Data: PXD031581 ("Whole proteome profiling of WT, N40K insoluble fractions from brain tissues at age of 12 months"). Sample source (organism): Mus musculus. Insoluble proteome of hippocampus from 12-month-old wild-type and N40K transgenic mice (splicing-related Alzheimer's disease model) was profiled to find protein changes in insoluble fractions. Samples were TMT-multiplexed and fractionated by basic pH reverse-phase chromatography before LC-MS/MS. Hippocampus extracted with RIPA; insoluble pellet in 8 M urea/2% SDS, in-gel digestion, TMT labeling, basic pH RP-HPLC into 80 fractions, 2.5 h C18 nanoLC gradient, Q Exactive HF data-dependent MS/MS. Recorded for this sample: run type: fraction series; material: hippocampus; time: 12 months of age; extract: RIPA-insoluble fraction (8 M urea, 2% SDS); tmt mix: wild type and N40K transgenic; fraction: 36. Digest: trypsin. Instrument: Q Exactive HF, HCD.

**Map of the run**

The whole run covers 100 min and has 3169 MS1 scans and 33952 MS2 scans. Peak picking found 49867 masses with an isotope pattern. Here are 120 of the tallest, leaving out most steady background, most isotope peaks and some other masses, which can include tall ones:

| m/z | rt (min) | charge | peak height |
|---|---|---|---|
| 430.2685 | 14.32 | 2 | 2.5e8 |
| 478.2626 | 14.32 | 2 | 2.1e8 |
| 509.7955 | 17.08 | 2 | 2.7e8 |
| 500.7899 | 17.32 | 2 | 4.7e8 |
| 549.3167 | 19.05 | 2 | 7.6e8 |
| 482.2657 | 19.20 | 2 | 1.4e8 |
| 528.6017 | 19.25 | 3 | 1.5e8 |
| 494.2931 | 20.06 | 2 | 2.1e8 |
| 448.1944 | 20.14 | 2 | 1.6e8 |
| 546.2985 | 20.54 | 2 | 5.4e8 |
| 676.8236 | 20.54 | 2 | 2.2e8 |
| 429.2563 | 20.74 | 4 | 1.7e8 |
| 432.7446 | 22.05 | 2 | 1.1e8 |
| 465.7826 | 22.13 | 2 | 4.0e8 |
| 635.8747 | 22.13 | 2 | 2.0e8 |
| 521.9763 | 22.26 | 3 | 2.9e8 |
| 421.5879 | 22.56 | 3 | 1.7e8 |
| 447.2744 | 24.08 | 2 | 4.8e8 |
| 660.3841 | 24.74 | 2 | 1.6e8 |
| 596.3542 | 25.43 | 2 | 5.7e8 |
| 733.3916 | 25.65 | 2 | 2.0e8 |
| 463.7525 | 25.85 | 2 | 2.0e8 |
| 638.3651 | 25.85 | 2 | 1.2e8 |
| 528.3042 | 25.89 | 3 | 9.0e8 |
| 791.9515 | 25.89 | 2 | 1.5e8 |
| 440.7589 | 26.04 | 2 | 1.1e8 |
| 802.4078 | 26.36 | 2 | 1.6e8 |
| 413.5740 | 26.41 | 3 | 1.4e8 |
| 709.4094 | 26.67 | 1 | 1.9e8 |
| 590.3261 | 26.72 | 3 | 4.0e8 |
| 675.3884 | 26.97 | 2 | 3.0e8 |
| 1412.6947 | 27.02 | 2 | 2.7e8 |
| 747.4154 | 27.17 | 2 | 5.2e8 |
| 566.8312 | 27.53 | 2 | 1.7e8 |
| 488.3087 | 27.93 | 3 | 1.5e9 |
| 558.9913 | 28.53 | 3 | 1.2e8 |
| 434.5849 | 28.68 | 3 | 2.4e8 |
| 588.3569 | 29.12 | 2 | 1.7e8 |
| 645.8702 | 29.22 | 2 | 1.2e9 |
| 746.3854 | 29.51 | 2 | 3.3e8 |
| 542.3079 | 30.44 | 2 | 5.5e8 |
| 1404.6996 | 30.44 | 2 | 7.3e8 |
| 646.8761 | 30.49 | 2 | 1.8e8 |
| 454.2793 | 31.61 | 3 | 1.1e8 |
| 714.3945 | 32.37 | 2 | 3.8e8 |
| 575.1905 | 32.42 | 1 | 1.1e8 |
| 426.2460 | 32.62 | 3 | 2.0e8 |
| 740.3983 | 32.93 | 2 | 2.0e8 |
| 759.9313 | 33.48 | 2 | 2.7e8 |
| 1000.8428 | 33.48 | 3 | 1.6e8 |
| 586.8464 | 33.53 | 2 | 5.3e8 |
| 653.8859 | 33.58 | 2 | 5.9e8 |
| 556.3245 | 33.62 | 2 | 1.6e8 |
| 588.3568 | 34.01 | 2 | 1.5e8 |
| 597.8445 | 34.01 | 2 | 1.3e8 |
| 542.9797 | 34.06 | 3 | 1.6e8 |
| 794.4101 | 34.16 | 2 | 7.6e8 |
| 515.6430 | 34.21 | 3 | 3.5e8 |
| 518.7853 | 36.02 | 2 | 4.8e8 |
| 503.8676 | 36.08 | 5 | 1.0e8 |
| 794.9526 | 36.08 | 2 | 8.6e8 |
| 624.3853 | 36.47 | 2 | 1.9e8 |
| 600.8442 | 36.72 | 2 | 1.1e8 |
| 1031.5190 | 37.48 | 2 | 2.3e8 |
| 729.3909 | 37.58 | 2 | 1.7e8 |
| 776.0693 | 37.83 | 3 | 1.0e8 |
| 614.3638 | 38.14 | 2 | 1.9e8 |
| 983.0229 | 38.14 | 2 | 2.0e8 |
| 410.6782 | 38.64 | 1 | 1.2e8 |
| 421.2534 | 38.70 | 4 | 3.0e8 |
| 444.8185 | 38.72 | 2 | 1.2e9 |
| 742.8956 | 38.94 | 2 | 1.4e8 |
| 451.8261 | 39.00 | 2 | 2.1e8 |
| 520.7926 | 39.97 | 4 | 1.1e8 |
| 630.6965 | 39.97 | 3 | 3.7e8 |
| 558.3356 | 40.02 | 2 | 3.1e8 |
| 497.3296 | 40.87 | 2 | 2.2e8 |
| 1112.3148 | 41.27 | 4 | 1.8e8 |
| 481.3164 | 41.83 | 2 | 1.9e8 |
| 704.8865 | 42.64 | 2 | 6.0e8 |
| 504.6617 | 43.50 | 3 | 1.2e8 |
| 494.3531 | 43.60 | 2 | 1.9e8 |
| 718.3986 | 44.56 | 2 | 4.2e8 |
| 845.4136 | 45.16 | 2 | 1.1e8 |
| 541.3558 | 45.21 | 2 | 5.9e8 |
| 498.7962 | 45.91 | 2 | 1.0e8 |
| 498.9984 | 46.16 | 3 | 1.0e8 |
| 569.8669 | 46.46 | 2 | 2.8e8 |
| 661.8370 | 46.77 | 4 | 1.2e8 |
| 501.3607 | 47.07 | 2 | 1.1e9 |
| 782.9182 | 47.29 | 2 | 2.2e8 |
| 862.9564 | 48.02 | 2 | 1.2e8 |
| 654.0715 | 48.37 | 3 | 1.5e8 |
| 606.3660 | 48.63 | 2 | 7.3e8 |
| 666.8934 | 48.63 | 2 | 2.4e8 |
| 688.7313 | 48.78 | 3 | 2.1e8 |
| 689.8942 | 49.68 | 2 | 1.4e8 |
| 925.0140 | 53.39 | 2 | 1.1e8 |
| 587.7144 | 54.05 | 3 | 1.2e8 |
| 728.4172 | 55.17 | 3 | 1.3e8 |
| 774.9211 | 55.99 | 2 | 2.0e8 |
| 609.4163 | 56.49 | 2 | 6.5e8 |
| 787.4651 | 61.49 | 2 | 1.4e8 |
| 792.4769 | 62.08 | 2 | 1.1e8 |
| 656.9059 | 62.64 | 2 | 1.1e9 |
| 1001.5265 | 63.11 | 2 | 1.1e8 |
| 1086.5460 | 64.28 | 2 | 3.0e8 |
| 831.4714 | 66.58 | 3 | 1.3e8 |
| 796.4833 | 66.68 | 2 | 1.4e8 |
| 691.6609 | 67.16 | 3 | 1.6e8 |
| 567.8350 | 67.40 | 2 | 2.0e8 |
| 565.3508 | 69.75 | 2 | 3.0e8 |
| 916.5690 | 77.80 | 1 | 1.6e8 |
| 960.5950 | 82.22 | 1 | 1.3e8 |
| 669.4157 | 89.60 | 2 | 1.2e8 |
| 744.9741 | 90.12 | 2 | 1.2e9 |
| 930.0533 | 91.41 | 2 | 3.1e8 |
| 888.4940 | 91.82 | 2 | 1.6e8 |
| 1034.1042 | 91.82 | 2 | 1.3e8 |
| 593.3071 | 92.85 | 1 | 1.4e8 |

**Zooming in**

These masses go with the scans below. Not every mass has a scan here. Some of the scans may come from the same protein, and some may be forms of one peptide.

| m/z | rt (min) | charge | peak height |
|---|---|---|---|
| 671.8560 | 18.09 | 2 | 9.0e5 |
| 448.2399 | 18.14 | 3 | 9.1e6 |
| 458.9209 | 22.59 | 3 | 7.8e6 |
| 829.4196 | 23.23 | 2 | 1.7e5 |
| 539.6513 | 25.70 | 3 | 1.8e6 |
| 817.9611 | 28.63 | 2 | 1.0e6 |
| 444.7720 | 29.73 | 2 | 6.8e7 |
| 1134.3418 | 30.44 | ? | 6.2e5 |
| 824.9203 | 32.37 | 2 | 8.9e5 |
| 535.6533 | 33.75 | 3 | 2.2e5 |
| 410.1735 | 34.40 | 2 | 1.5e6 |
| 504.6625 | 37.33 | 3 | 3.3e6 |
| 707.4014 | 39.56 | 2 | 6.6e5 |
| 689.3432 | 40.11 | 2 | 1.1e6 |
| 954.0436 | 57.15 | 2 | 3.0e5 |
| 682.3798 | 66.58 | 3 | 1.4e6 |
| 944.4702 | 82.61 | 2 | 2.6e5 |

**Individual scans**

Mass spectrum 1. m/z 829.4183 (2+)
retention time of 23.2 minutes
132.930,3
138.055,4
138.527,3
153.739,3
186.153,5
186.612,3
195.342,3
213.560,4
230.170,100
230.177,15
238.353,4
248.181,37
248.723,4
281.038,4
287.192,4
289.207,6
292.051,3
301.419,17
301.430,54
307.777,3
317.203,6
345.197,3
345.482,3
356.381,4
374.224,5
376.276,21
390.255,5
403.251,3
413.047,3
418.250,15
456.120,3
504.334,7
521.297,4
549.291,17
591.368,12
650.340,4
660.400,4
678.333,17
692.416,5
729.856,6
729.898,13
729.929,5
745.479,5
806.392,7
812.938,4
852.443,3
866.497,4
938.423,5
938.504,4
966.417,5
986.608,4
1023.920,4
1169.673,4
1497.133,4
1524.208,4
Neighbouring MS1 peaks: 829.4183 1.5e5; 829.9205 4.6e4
Peptide: [TMT6plex]-STMEQC[Carbamidomethyl]TSQK[TMT6plex] (confident)
Assigned peaks: 376.276 y1; 504.334 y2; 591.368 y3; 692.416 y4; 852.443 y5; 317.203 b1; 418.250 b2; 549.291 b3; 678.333 b4; 806.392 b5; 966.417 b6; 289.207 a1; 390.255 a2; 521.297 a3; 650.340 a4; 938.423 a6; 230.170 cleaved tag

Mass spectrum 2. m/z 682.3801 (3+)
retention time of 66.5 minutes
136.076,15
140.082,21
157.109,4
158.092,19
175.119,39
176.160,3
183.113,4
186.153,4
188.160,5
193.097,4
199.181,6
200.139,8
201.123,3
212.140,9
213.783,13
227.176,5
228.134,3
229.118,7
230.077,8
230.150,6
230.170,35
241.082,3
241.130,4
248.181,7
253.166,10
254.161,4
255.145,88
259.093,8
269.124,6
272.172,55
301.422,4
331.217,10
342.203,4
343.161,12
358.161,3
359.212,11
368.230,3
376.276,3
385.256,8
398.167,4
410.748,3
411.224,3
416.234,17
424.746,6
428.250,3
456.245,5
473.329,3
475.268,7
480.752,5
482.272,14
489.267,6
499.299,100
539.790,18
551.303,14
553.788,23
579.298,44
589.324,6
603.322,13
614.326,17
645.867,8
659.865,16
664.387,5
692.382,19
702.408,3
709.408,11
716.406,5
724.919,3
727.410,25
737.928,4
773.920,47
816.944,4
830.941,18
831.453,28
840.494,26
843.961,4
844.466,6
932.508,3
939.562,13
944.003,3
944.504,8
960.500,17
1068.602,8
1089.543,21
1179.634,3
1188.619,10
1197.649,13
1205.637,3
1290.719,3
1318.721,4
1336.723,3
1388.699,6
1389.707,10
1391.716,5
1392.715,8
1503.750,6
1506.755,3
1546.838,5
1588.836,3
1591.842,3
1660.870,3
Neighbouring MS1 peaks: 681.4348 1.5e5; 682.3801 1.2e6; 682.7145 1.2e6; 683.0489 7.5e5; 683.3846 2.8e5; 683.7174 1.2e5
Peptide: [TMT6plex]-EGYLREEVLLDNIPR (confident)
Assigned peaks: 175.119 y1; 272.172 y2; 385.256 y3; 499.299 y4; 614.326 y5; 727.410 y6; 840.494 y7; 939.562 y8; 1068.602 y9; 1197.649 y10; 843.961 y14^2+; 359.212 b1; 416.234 b2; 579.298 b3; 692.382 b4; 424.746 b5^2+; 489.267 b6^2+; 553.788 b7^2+; 1205.637 b8; 603.322 b8^2+; 1318.721 b9; 659.865 b9^2+; 716.406 b10^2+; 1546.838 b11; 773.920 b11^2+; 1660.870 b12; 830.941 b12^2+; 157.109 y1-H2O; 158.092 y1-NH3; 254.161 y2-H2O; 255.145 y2-NH3; 368.230 y3-NH3; 482.272 y4-NH3; 1179.634 y10-H2O; 1336.723 y11-NH3; 724.919 y12-H2O^2+; 831.453 b5-NH3; 960.500 b6-NH3; 480.752 b6-NH3^2+; 1089.543 b7-NH3; 1188.619 b8-NH3; 331.217 a1; 551.303 a3; 664.387 a4; 1290.719 a9; 199.181 int(LL-CO); 200.139 int(NI-CO); 201.123 int(EV-CO); 227.176 int(LL); 228.134 int(NI); 229.118 int(EV); 230.077 int(DN); 241.082 int(EE-H2O); 259.093 int(EE); 342.203 int(EVL); 343.161 int(LDN); 358.161 int(EEV); 456.245 int(LLDN); 136.076 imm Y; 230.170 cleaved tag; 844.466 y14^2+ 13C

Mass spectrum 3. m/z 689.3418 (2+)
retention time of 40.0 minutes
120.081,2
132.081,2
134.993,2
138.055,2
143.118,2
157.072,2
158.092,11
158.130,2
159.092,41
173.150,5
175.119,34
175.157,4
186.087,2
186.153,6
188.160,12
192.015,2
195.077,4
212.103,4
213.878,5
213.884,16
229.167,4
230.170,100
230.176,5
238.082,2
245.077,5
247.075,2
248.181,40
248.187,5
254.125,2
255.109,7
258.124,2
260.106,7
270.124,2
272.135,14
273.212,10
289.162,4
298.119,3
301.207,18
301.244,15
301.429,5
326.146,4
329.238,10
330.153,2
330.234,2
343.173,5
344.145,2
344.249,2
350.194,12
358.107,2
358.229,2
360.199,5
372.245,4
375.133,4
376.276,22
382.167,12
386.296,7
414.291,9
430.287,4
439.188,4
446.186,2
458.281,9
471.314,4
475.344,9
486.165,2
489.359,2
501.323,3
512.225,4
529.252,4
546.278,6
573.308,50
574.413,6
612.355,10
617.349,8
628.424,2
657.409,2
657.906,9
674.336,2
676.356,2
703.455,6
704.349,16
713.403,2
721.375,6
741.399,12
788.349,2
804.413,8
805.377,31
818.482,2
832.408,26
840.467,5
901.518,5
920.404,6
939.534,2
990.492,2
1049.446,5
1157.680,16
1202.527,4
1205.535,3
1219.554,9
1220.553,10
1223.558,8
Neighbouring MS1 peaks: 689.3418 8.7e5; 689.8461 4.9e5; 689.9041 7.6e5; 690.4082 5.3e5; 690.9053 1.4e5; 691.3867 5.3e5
Peptide: [TMT6plex]-VEDMQWANR (confident)
Assigned peaks: 175.119 y1; 289.162 y2; 360.199 y3; 546.278 y4; 674.336 y5; 805.377 y6; 920.404 y7; 1049.446 y8; 329.238 b1; 458.281 b2; 573.308 b3; 704.349 b4; 832.408 b5; 158.092 y1-NH3; 272.135 y2-NH3; 343.173 y3-NH3; 529.252 y4-NH3; 788.349 y6-NH3; 301.244 a1; 430.287 a2; 676.356 a4; 804.413 a5; 375.133 int(DMQ); 446.186 int(MQW); 159.092 imm W; 230.170 cleaved tag

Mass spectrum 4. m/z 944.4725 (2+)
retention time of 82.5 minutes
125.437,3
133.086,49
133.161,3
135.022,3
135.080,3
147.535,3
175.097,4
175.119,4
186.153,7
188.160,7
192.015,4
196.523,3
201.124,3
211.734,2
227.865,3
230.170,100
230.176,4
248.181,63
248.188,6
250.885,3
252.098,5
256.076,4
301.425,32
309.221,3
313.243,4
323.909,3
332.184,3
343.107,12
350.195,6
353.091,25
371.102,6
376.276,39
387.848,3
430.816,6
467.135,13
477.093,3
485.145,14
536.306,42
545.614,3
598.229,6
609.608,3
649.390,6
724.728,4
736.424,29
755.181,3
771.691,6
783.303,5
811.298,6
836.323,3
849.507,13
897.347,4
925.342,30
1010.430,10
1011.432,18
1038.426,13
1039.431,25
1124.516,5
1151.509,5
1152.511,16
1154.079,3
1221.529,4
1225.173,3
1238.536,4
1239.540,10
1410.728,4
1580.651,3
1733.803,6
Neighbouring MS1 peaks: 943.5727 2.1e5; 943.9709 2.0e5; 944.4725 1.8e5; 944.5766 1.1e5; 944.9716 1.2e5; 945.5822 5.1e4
Peptide: none found

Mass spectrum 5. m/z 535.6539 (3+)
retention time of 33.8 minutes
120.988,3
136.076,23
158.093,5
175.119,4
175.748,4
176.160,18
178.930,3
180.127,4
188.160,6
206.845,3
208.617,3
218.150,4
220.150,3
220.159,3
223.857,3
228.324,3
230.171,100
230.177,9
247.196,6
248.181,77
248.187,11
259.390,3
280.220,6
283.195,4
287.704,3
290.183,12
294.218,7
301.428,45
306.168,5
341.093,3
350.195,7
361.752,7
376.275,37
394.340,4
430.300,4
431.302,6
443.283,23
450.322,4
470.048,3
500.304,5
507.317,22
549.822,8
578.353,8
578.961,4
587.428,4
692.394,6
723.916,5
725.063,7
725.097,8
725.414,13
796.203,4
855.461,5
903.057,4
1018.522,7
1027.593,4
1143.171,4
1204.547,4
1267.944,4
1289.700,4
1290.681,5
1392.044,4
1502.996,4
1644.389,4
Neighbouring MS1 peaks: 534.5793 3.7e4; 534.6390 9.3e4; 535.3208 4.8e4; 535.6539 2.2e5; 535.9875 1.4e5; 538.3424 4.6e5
Peptide: [TMT6plex]-K[TMT6plex]YYNAMK[TMT6plex] (confident)
Assigned peaks: 376.275 y1; 507.317 y2; 578.353 y3; 692.394 y4; 855.461 y5; 1018.522 y6; 587.428 b1; 294.218 b1^2+; 1027.593 b4; 549.822 b5^2+; 180.127 y1-NH3^2+; 136.076 imm Y; 230.171 cleaved tag

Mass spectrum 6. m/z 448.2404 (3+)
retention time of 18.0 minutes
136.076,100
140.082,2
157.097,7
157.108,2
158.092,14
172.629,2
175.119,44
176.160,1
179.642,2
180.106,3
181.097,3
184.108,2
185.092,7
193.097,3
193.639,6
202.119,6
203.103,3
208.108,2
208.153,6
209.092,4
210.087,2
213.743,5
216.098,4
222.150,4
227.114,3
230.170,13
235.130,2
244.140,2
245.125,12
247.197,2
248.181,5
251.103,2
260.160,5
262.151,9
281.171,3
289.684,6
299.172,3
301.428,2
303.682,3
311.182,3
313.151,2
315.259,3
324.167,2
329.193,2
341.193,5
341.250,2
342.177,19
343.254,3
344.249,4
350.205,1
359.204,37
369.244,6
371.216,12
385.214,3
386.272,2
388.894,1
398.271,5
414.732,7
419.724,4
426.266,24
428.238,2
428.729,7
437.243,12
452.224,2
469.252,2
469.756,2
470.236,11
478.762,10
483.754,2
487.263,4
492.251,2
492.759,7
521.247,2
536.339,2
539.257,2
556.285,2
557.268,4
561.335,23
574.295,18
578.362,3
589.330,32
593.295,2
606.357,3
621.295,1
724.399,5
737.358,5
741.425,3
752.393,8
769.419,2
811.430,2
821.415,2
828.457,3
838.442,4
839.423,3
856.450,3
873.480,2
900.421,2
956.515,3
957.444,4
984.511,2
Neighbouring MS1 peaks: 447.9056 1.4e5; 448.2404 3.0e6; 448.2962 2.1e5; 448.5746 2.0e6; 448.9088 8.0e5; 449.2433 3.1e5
Peptide: [TMT6plex]-RGYYSQPSR (confident)
Assigned peaks: 175.119 y1; 262.151 y2; 359.204 y3; 180.106 y3^2+; 487.263 y4; 574.295 y5; 737.358 y6; 900.421 y7; 957.444 y8; 386.272 b1; 193.639 b1^2+; 222.150 b2^2+; 606.357 b3; 303.682 b3^2+; 769.419 b4; 385.214 b4^2+; 856.450 b5; 428.729 b5^2+; 984.511 b6; 492.759 b6^2+; 157.108 y1-H2O; 158.092 y1-NH3; 244.140 y2-H2O; 245.125 y2-NH3; 341.193 y3-H2O; 342.177 y3-NH3; 469.252 y4-H2O; 470.236 y4-NH3; 235.130 y4-H2O^2+; 556.285 y5-H2O; 557.268 y5-NH3; 426.266 b2-NH3; 589.330 b3-NH3; 752.393 b4-NH3; 838.442 b5-H2O; 839.423 b5-NH3; 419.724 b5-H2O^2+; 483.754 b6-H2O^2+; 578.362 a3; 741.425 a4; 828.457 a5; 956.515 a6; 157.097 int(PS-CO); 185.092 int(PS); 216.098 int(SQ); 251.103 int(YS); 313.151 int(SQP); 136.076 imm Y; 230.170 cleaved tag

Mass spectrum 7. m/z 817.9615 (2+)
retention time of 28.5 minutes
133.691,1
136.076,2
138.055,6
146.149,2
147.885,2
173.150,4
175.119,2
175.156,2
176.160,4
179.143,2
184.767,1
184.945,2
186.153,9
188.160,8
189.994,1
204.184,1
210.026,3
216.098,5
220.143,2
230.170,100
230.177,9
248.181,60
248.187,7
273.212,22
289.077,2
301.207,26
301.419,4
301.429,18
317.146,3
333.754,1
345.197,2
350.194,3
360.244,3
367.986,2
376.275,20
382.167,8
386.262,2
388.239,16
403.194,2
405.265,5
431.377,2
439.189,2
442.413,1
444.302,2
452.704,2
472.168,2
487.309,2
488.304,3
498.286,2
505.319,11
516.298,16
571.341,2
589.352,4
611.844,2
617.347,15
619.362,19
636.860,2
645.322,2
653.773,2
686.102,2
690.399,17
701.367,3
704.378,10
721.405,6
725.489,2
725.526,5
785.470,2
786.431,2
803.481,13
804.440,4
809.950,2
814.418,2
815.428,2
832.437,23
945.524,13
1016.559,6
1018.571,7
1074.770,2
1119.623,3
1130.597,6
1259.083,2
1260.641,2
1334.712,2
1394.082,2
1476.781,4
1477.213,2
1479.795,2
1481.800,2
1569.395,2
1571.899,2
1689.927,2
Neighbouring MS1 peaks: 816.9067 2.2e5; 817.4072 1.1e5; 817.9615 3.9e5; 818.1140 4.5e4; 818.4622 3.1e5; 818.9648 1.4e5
Peptide: [TMT6plex]-ASQTSQLANEK[TMT6plex] (confident)
Assigned peaks: 376.275 y1; 505.319 y2; 619.362 y3; 690.399 y4; 803.481 y5; 1018.571 y7; 1119.623 y8; 1334.712 y10; 301.207 b1; 388.239 b2; 516.298 b3; 617.347 b4; 704.378 b5; 832.437 b6; 945.524 b7; 1016.559 b8; 1130.597 b9; 487.309 y2-H2O; 785.470 y5-H2O; 498.286 b3-H2O; 814.418 b6-H2O; 273.212 a1; 360.244 a2; 488.304 a3; 589.352 a4; 804.440 a6; 216.098 int(SQ); 317.146 int(SQT); 230.170 cleaved tag

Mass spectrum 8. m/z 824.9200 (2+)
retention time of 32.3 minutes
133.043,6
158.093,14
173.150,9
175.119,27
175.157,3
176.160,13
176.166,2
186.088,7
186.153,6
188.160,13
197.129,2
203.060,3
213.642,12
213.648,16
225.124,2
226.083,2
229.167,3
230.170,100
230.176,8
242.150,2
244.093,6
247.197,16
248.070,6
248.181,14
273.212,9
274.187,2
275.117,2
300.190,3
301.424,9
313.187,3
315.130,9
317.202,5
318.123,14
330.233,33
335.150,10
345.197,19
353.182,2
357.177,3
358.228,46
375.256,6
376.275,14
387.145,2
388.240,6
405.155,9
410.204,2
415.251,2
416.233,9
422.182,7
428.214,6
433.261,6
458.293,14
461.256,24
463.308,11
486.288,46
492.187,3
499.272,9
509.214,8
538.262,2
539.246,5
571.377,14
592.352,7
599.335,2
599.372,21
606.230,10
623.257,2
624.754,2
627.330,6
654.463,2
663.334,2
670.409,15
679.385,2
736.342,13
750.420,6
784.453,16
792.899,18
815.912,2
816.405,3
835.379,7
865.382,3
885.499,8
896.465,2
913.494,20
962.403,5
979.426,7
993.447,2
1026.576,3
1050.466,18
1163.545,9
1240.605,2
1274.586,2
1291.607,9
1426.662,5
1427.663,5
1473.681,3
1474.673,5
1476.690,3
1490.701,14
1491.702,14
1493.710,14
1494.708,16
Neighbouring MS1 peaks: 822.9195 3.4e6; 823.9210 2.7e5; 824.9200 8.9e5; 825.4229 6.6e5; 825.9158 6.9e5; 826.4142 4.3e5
Peptide: [TMT6plex]-QQIANELNSSC[Carbamidomethyl]R (confident)
Assigned peaks: 175.119 y1; 335.150 y2; 422.182 y3; 509.214 y4; 623.257 y5; 736.342 y6; 865.382 y7; 979.426 y8; 1050.466 y9; 1163.545 y10; 1291.607 y11; 358.228 b1; 486.288 b2; 599.372 b3; 670.409 b4; 784.453 b5; 913.494 b6; 1026.576 b7; 158.093 y1-NH3; 318.123 y2-NH3; 405.155 y3-NH3; 492.187 y4-NH3; 606.230 y5-NH3; 962.403 y8-NH3; 1274.586 y11-NH3; 896.465 b6-NH3; 330.233 a1; 458.293 a2; 571.377 a3; 885.499 a6; 815.912 precursor-H2O^2+; 816.405 precursor-NH3^2+; 186.088 int(AN); 226.083 int(NE-H2O); 242.150 int(QI); 244.093 int(NE); 248.070 int(SC[Carbamidomethyl]); 313.187 int(QIA); 315.130 int(ANE); 357.177 int(NEL); 428.214 int(IANE); 133.043 imm C(cam); 230.170 cleaved tag

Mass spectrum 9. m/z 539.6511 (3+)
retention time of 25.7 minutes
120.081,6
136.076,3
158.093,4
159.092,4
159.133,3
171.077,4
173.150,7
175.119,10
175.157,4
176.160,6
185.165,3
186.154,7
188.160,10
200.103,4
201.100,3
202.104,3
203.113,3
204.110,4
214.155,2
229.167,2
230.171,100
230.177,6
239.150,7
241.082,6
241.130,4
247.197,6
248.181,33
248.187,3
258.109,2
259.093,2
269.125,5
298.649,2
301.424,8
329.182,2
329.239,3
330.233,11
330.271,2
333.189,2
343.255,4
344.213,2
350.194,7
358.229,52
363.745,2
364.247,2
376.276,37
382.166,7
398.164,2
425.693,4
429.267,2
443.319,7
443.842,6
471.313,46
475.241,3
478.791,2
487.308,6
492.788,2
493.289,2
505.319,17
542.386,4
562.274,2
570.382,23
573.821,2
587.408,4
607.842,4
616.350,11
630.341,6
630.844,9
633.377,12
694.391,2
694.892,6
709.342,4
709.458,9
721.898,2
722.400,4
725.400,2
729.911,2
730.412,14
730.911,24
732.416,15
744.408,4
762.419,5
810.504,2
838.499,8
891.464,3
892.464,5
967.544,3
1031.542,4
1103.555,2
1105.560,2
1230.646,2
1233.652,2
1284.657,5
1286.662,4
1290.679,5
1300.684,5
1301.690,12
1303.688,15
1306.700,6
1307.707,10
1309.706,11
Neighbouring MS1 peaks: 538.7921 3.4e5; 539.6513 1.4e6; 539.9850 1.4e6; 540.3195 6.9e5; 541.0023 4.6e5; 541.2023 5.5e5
Peptide: [TMT6plex]-QLVREEQEK[TMT6plex] (confident)
Assigned peaks: 376.276 y1; 505.319 y2; 633.377 y3; 762.419 y4; 891.464 y5; 573.821 y7^2+; 358.229 b1; 471.313 b2; 570.382 b3; 363.745 b4^2+; 492.788 b6^2+; 487.308 y2-H2O; 616.350 y3-NH3; 744.408 y4-H2O; 709.458 b4-NH3; 838.499 b5-NH3; 967.544 b6-NH3; 330.233 a1; 443.319 a2; 542.386 a3; 230.171 cleaved tag; 493.289 b6^2+ 13C

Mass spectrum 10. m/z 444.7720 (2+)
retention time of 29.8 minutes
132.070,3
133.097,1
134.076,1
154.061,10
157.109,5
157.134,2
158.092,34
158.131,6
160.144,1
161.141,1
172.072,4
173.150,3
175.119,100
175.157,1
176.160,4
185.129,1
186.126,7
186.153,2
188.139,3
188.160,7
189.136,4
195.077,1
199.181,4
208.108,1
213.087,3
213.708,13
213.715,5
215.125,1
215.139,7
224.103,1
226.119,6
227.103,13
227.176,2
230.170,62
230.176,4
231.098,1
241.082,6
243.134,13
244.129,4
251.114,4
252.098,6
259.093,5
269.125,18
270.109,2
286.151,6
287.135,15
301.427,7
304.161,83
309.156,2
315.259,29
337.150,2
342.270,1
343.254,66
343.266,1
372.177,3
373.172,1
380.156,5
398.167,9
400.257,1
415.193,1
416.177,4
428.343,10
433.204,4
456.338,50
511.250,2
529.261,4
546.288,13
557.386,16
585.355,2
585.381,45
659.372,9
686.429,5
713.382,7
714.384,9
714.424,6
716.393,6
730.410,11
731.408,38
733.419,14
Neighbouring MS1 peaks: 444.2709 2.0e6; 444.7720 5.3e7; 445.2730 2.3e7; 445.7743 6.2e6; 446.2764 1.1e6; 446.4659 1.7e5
Peptide: [TMT6plex]-IIGNSVG (probable)
Assigned peaks: 433.204 y5; 546.288 y6; 343.254 b1; 456.338 b2; 244.129 y3-H2O; 415.193 y5-H2O; 416.177 y5-NH3; 529.261 y6-NH3; 315.259 a1; 428.343 a2; 230.170 cleaved tag

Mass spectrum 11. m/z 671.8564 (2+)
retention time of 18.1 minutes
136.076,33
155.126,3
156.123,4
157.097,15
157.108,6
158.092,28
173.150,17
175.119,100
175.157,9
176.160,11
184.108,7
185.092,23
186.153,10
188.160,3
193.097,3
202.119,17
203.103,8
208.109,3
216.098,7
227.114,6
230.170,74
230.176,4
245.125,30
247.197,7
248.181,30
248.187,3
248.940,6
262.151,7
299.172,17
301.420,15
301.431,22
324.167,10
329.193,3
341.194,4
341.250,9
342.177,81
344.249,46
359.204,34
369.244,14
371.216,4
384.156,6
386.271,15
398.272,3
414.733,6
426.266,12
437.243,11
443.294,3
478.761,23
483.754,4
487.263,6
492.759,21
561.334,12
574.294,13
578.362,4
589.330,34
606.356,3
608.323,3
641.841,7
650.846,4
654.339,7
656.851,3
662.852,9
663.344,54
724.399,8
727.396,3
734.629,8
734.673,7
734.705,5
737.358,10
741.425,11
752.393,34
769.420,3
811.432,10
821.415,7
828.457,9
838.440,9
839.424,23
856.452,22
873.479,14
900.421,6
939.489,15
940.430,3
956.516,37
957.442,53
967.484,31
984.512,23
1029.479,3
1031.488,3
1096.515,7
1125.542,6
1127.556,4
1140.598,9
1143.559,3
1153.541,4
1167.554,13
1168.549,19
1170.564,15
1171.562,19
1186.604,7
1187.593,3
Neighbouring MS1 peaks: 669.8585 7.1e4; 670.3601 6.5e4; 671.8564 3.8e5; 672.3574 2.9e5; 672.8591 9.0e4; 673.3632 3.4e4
Same neutral mass as scan 6, in a different charge state and at about the same time. The peaks in common include scan 6's y1, y2, y3, y4, y5, y6, y7 and y8.
Peptide: [TMT6plex]-RGYYSQPSR (confident)
Assigned peaks: 175.119 y1; 262.151 y2; 359.204 y3; 487.263 y4; 574.294 y5; 737.358 y6; 900.421 y7; 957.442 y8; 386.271 b1; 443.294 b2; 606.356 b3; 769.420 b4; 856.452 b5; 984.512 b6; 492.759 b6^2+; 157.108 y1-H2O; 158.092 y1-NH3; 245.125 y2-NH3; 341.194 y3-H2O; 342.177 y3-NH3; 426.266 b2-NH3; 589.330 b3-NH3; 752.393 b4-NH3; 838.440 b5-H2O; 839.424 b5-NH3; 967.484 b6-NH3; 483.754 b6-H2O^2+; 578.362 a3; 741.425 a4; 828.457 a5; 956.516 a6; 662.852 precursor-H2O^2+; 663.344 precursor-NH3^2+; 157.097 int(PS-CO); 185.092 int(PS); 216.098 int(SQ); 384.156 int(GYY); 136.076 imm Y; 230.170 cleaved tag

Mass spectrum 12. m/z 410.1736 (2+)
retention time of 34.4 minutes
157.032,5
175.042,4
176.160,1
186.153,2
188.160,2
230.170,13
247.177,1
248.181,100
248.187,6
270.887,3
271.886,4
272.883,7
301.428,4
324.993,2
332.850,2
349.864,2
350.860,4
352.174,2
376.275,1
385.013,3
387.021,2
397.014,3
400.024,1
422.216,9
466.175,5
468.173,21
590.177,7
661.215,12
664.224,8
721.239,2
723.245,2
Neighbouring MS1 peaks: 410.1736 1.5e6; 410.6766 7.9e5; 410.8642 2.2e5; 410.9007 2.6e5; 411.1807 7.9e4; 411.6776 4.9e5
Peptide: unidentified

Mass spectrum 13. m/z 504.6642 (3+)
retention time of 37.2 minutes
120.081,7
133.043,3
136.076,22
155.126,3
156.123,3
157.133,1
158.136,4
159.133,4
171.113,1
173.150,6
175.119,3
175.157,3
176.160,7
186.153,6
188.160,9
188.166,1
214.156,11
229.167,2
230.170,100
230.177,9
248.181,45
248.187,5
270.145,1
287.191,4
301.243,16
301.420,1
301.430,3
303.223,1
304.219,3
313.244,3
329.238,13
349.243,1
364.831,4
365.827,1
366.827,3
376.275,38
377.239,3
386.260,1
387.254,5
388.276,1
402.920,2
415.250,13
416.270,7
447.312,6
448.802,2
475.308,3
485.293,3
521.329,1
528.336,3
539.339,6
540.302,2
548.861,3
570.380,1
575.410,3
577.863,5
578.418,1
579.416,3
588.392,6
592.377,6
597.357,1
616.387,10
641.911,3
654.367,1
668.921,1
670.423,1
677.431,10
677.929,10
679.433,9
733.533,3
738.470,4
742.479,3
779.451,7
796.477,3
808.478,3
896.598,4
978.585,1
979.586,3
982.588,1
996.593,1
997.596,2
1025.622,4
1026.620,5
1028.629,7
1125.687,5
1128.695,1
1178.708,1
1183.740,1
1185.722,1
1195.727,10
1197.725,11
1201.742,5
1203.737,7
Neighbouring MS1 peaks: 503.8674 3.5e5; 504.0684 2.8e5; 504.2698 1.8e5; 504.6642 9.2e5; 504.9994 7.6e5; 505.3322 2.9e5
Peptide: [TMT6plex]-VSSIYK[TMT6plex]K[TMT6plex] (confident)
Assigned peaks: 376.275 y1; 733.533 y2; 896.598 y3; 448.802 y3^2+; 548.861 y5^2+; 1183.740 y6; 592.377 y6^2+; 329.238 b1; 416.270 b2; 616.387 b4; 779.451 b5; 485.293 b3-H2O; 301.243 a1; 388.276 a2; 475.308 a3; 588.392 a4; 136.076 imm Y; 230.170 cleaved tag

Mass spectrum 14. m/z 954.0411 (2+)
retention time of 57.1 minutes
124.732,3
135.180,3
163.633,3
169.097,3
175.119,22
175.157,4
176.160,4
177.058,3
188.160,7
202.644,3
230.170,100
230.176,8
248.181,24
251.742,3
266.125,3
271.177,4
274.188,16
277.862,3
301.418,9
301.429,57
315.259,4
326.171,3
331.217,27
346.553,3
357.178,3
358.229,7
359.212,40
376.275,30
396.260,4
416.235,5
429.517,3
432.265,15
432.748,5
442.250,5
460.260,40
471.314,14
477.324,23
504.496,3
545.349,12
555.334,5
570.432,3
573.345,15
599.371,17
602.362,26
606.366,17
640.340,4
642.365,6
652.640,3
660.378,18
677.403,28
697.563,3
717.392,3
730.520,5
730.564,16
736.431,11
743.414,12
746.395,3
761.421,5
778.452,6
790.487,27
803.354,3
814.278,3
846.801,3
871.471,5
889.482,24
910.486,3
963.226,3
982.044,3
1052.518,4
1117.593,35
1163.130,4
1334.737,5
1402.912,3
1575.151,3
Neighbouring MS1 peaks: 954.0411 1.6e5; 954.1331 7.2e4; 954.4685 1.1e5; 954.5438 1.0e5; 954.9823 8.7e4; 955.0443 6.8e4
Peptide: [TMT6plex]-ETLSTQLDLAETK[TMT6plex] (confident)
Assigned peaks: 376.275 y1; 477.324 y2; 606.366 y3; 677.403 y4; 790.487 y5; 1334.737 y10; 359.212 b1; 460.260 b2; 573.345 b3; 660.378 b4; 761.421 b5; 889.482 b6; 1117.593 b8; 442.250 b2-H2O; 555.334 b3-H2O; 642.365 b4-H2O; 743.414 b5-H2O; 871.471 b6-H2O; 331.217 a1; 432.265 a2; 545.349 a3; 357.178 int(QLD); 230.170 cleaved tag

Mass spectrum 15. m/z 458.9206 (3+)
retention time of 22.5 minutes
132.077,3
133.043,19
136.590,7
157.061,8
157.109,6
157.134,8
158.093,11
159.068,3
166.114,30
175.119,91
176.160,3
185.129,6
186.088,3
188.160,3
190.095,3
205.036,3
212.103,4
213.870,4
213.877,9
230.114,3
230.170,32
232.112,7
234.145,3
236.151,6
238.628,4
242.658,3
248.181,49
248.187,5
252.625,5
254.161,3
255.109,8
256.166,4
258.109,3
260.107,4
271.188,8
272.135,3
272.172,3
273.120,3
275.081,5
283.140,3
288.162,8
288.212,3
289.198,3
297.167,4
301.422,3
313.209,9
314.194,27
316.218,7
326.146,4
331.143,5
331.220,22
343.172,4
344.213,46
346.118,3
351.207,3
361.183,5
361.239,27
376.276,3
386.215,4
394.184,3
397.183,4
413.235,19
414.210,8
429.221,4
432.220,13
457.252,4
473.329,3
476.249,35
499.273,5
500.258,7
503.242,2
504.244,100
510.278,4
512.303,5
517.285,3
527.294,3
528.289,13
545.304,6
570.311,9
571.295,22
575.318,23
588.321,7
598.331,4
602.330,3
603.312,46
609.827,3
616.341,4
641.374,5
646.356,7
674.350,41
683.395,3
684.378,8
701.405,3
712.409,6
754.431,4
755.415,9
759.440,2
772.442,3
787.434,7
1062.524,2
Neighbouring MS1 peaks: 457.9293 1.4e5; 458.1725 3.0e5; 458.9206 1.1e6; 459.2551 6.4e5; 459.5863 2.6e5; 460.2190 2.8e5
Peptide: [TMT6plex]-NC[Carbamidomethyl]VAIAADRR (confident)
Assigned peaks: 175.119 y1; 331.220 y2; 166.114 y2^2+; 517.285 y4; 588.321 y5; 701.405 y6; 351.207 y6^2+; 772.442 y7; 344.213 b1; 504.244 b2; 603.312 b3; 674.350 b4; 787.434 b5; 157.109 y1-H2O; 158.093 y1-NH3; 313.209 y2-H2O; 314.194 y2-NH3; 429.221 y3-NH3; 499.273 y4-H2O; 500.258 y4-NH3; 570.311 y5-H2O; 571.295 y5-NH3; 683.395 y6-H2O; 684.378 y6-NH3; 754.431 y7-H2O; 755.415 y7-NH3; 316.218 a1; 476.249 a2; 575.318 a3; 646.356 a4; 759.440 a5; 157.134 int(AI-CO); 185.129 int(AI); 232.112 int(C[Carbamidomethyl]V-CO); 256.166 int(AIA); 258.109 int(AAD); 260.107 int(C[Carbamidomethyl]V); 272.135 int(DR); 331.143 int(C[Carbamidomethyl]VA); 343.172 int(ADR); 414.210 int(AADR); 133.043 imm C(cam); 230.170 cleaved tag

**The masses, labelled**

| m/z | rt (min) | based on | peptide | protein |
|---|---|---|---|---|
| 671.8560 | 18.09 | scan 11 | [TMT6plex]-RGYYSQPSR | Tjp2 |
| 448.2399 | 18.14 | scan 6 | [TMT6plex]-RGYYSQPSR | Tjp2 |
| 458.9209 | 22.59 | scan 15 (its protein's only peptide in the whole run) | [TMT6plex]-NC[Carbamidomethyl]VAIAADRR | Psmb3 (rests on one peptide) |
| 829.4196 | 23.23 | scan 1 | [TMT6plex]-STMEQC[Carbamidomethyl]TSQK[TMT6plex] | Washc5 |
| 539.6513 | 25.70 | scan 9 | [TMT6plex]-QLVREEQEK[TMT6plex] | Wnk1 |
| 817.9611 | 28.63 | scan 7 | [TMT6plex]-ASQTSQLANEK[TMT6plex] | Rock1 |
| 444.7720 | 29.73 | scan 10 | [TMT6plex]-IIGNSVG | Scn2a (or a close relative) |
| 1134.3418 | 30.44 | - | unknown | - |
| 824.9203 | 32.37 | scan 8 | [TMT6plex]-QQIANELNSSC[Carbamidomethyl]R | Washc5 |
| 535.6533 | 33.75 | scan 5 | [TMT6plex]-K[TMT6plex]YYNAMK[TMT6plex] | Scn2a (or a close relative) |
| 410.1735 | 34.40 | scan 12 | unknown | - |
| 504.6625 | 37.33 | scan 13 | [TMT6plex]-VSSIYK[TMT6plex]K[TMT6plex] | Scn2a |
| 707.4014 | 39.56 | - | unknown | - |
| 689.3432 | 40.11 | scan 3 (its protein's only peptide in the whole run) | [TMT6plex]-VEDMQWANR | Grm8 (rests on one peptide) |
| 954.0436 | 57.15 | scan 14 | [TMT6plex]-ETLSTQLDLAETK[TMT6plex] | Rock1 |
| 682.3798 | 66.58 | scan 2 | [TMT6plex]-EGYLREEVLLDNIPR | Washc5 |
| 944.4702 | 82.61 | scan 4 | unknown | - |

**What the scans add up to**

- Scans 1, 2 and 8: 3 peptides of WASH complex subunit 5 (Washc5, Q8C2E7). These scans cover residues 347-361, 959-970 and 1105-1114 of its 1159 residues.
- Scans 5, 10 and 13: 3 peptides of Sodium channel protein type 2 subunit alpha (Scn2a, B1AWN6). These scans cover residues 874-880, 1497-1503 and 1929-1935 of its 2006 residues. 2 of the peptides could also come from a close relative.
- Scans 7 and 14: 2 peptides of Rho-associated protein kinase 1 (Rock1, P70335). These scans cover residues 529-539 and 886-898 of its 1354 residues.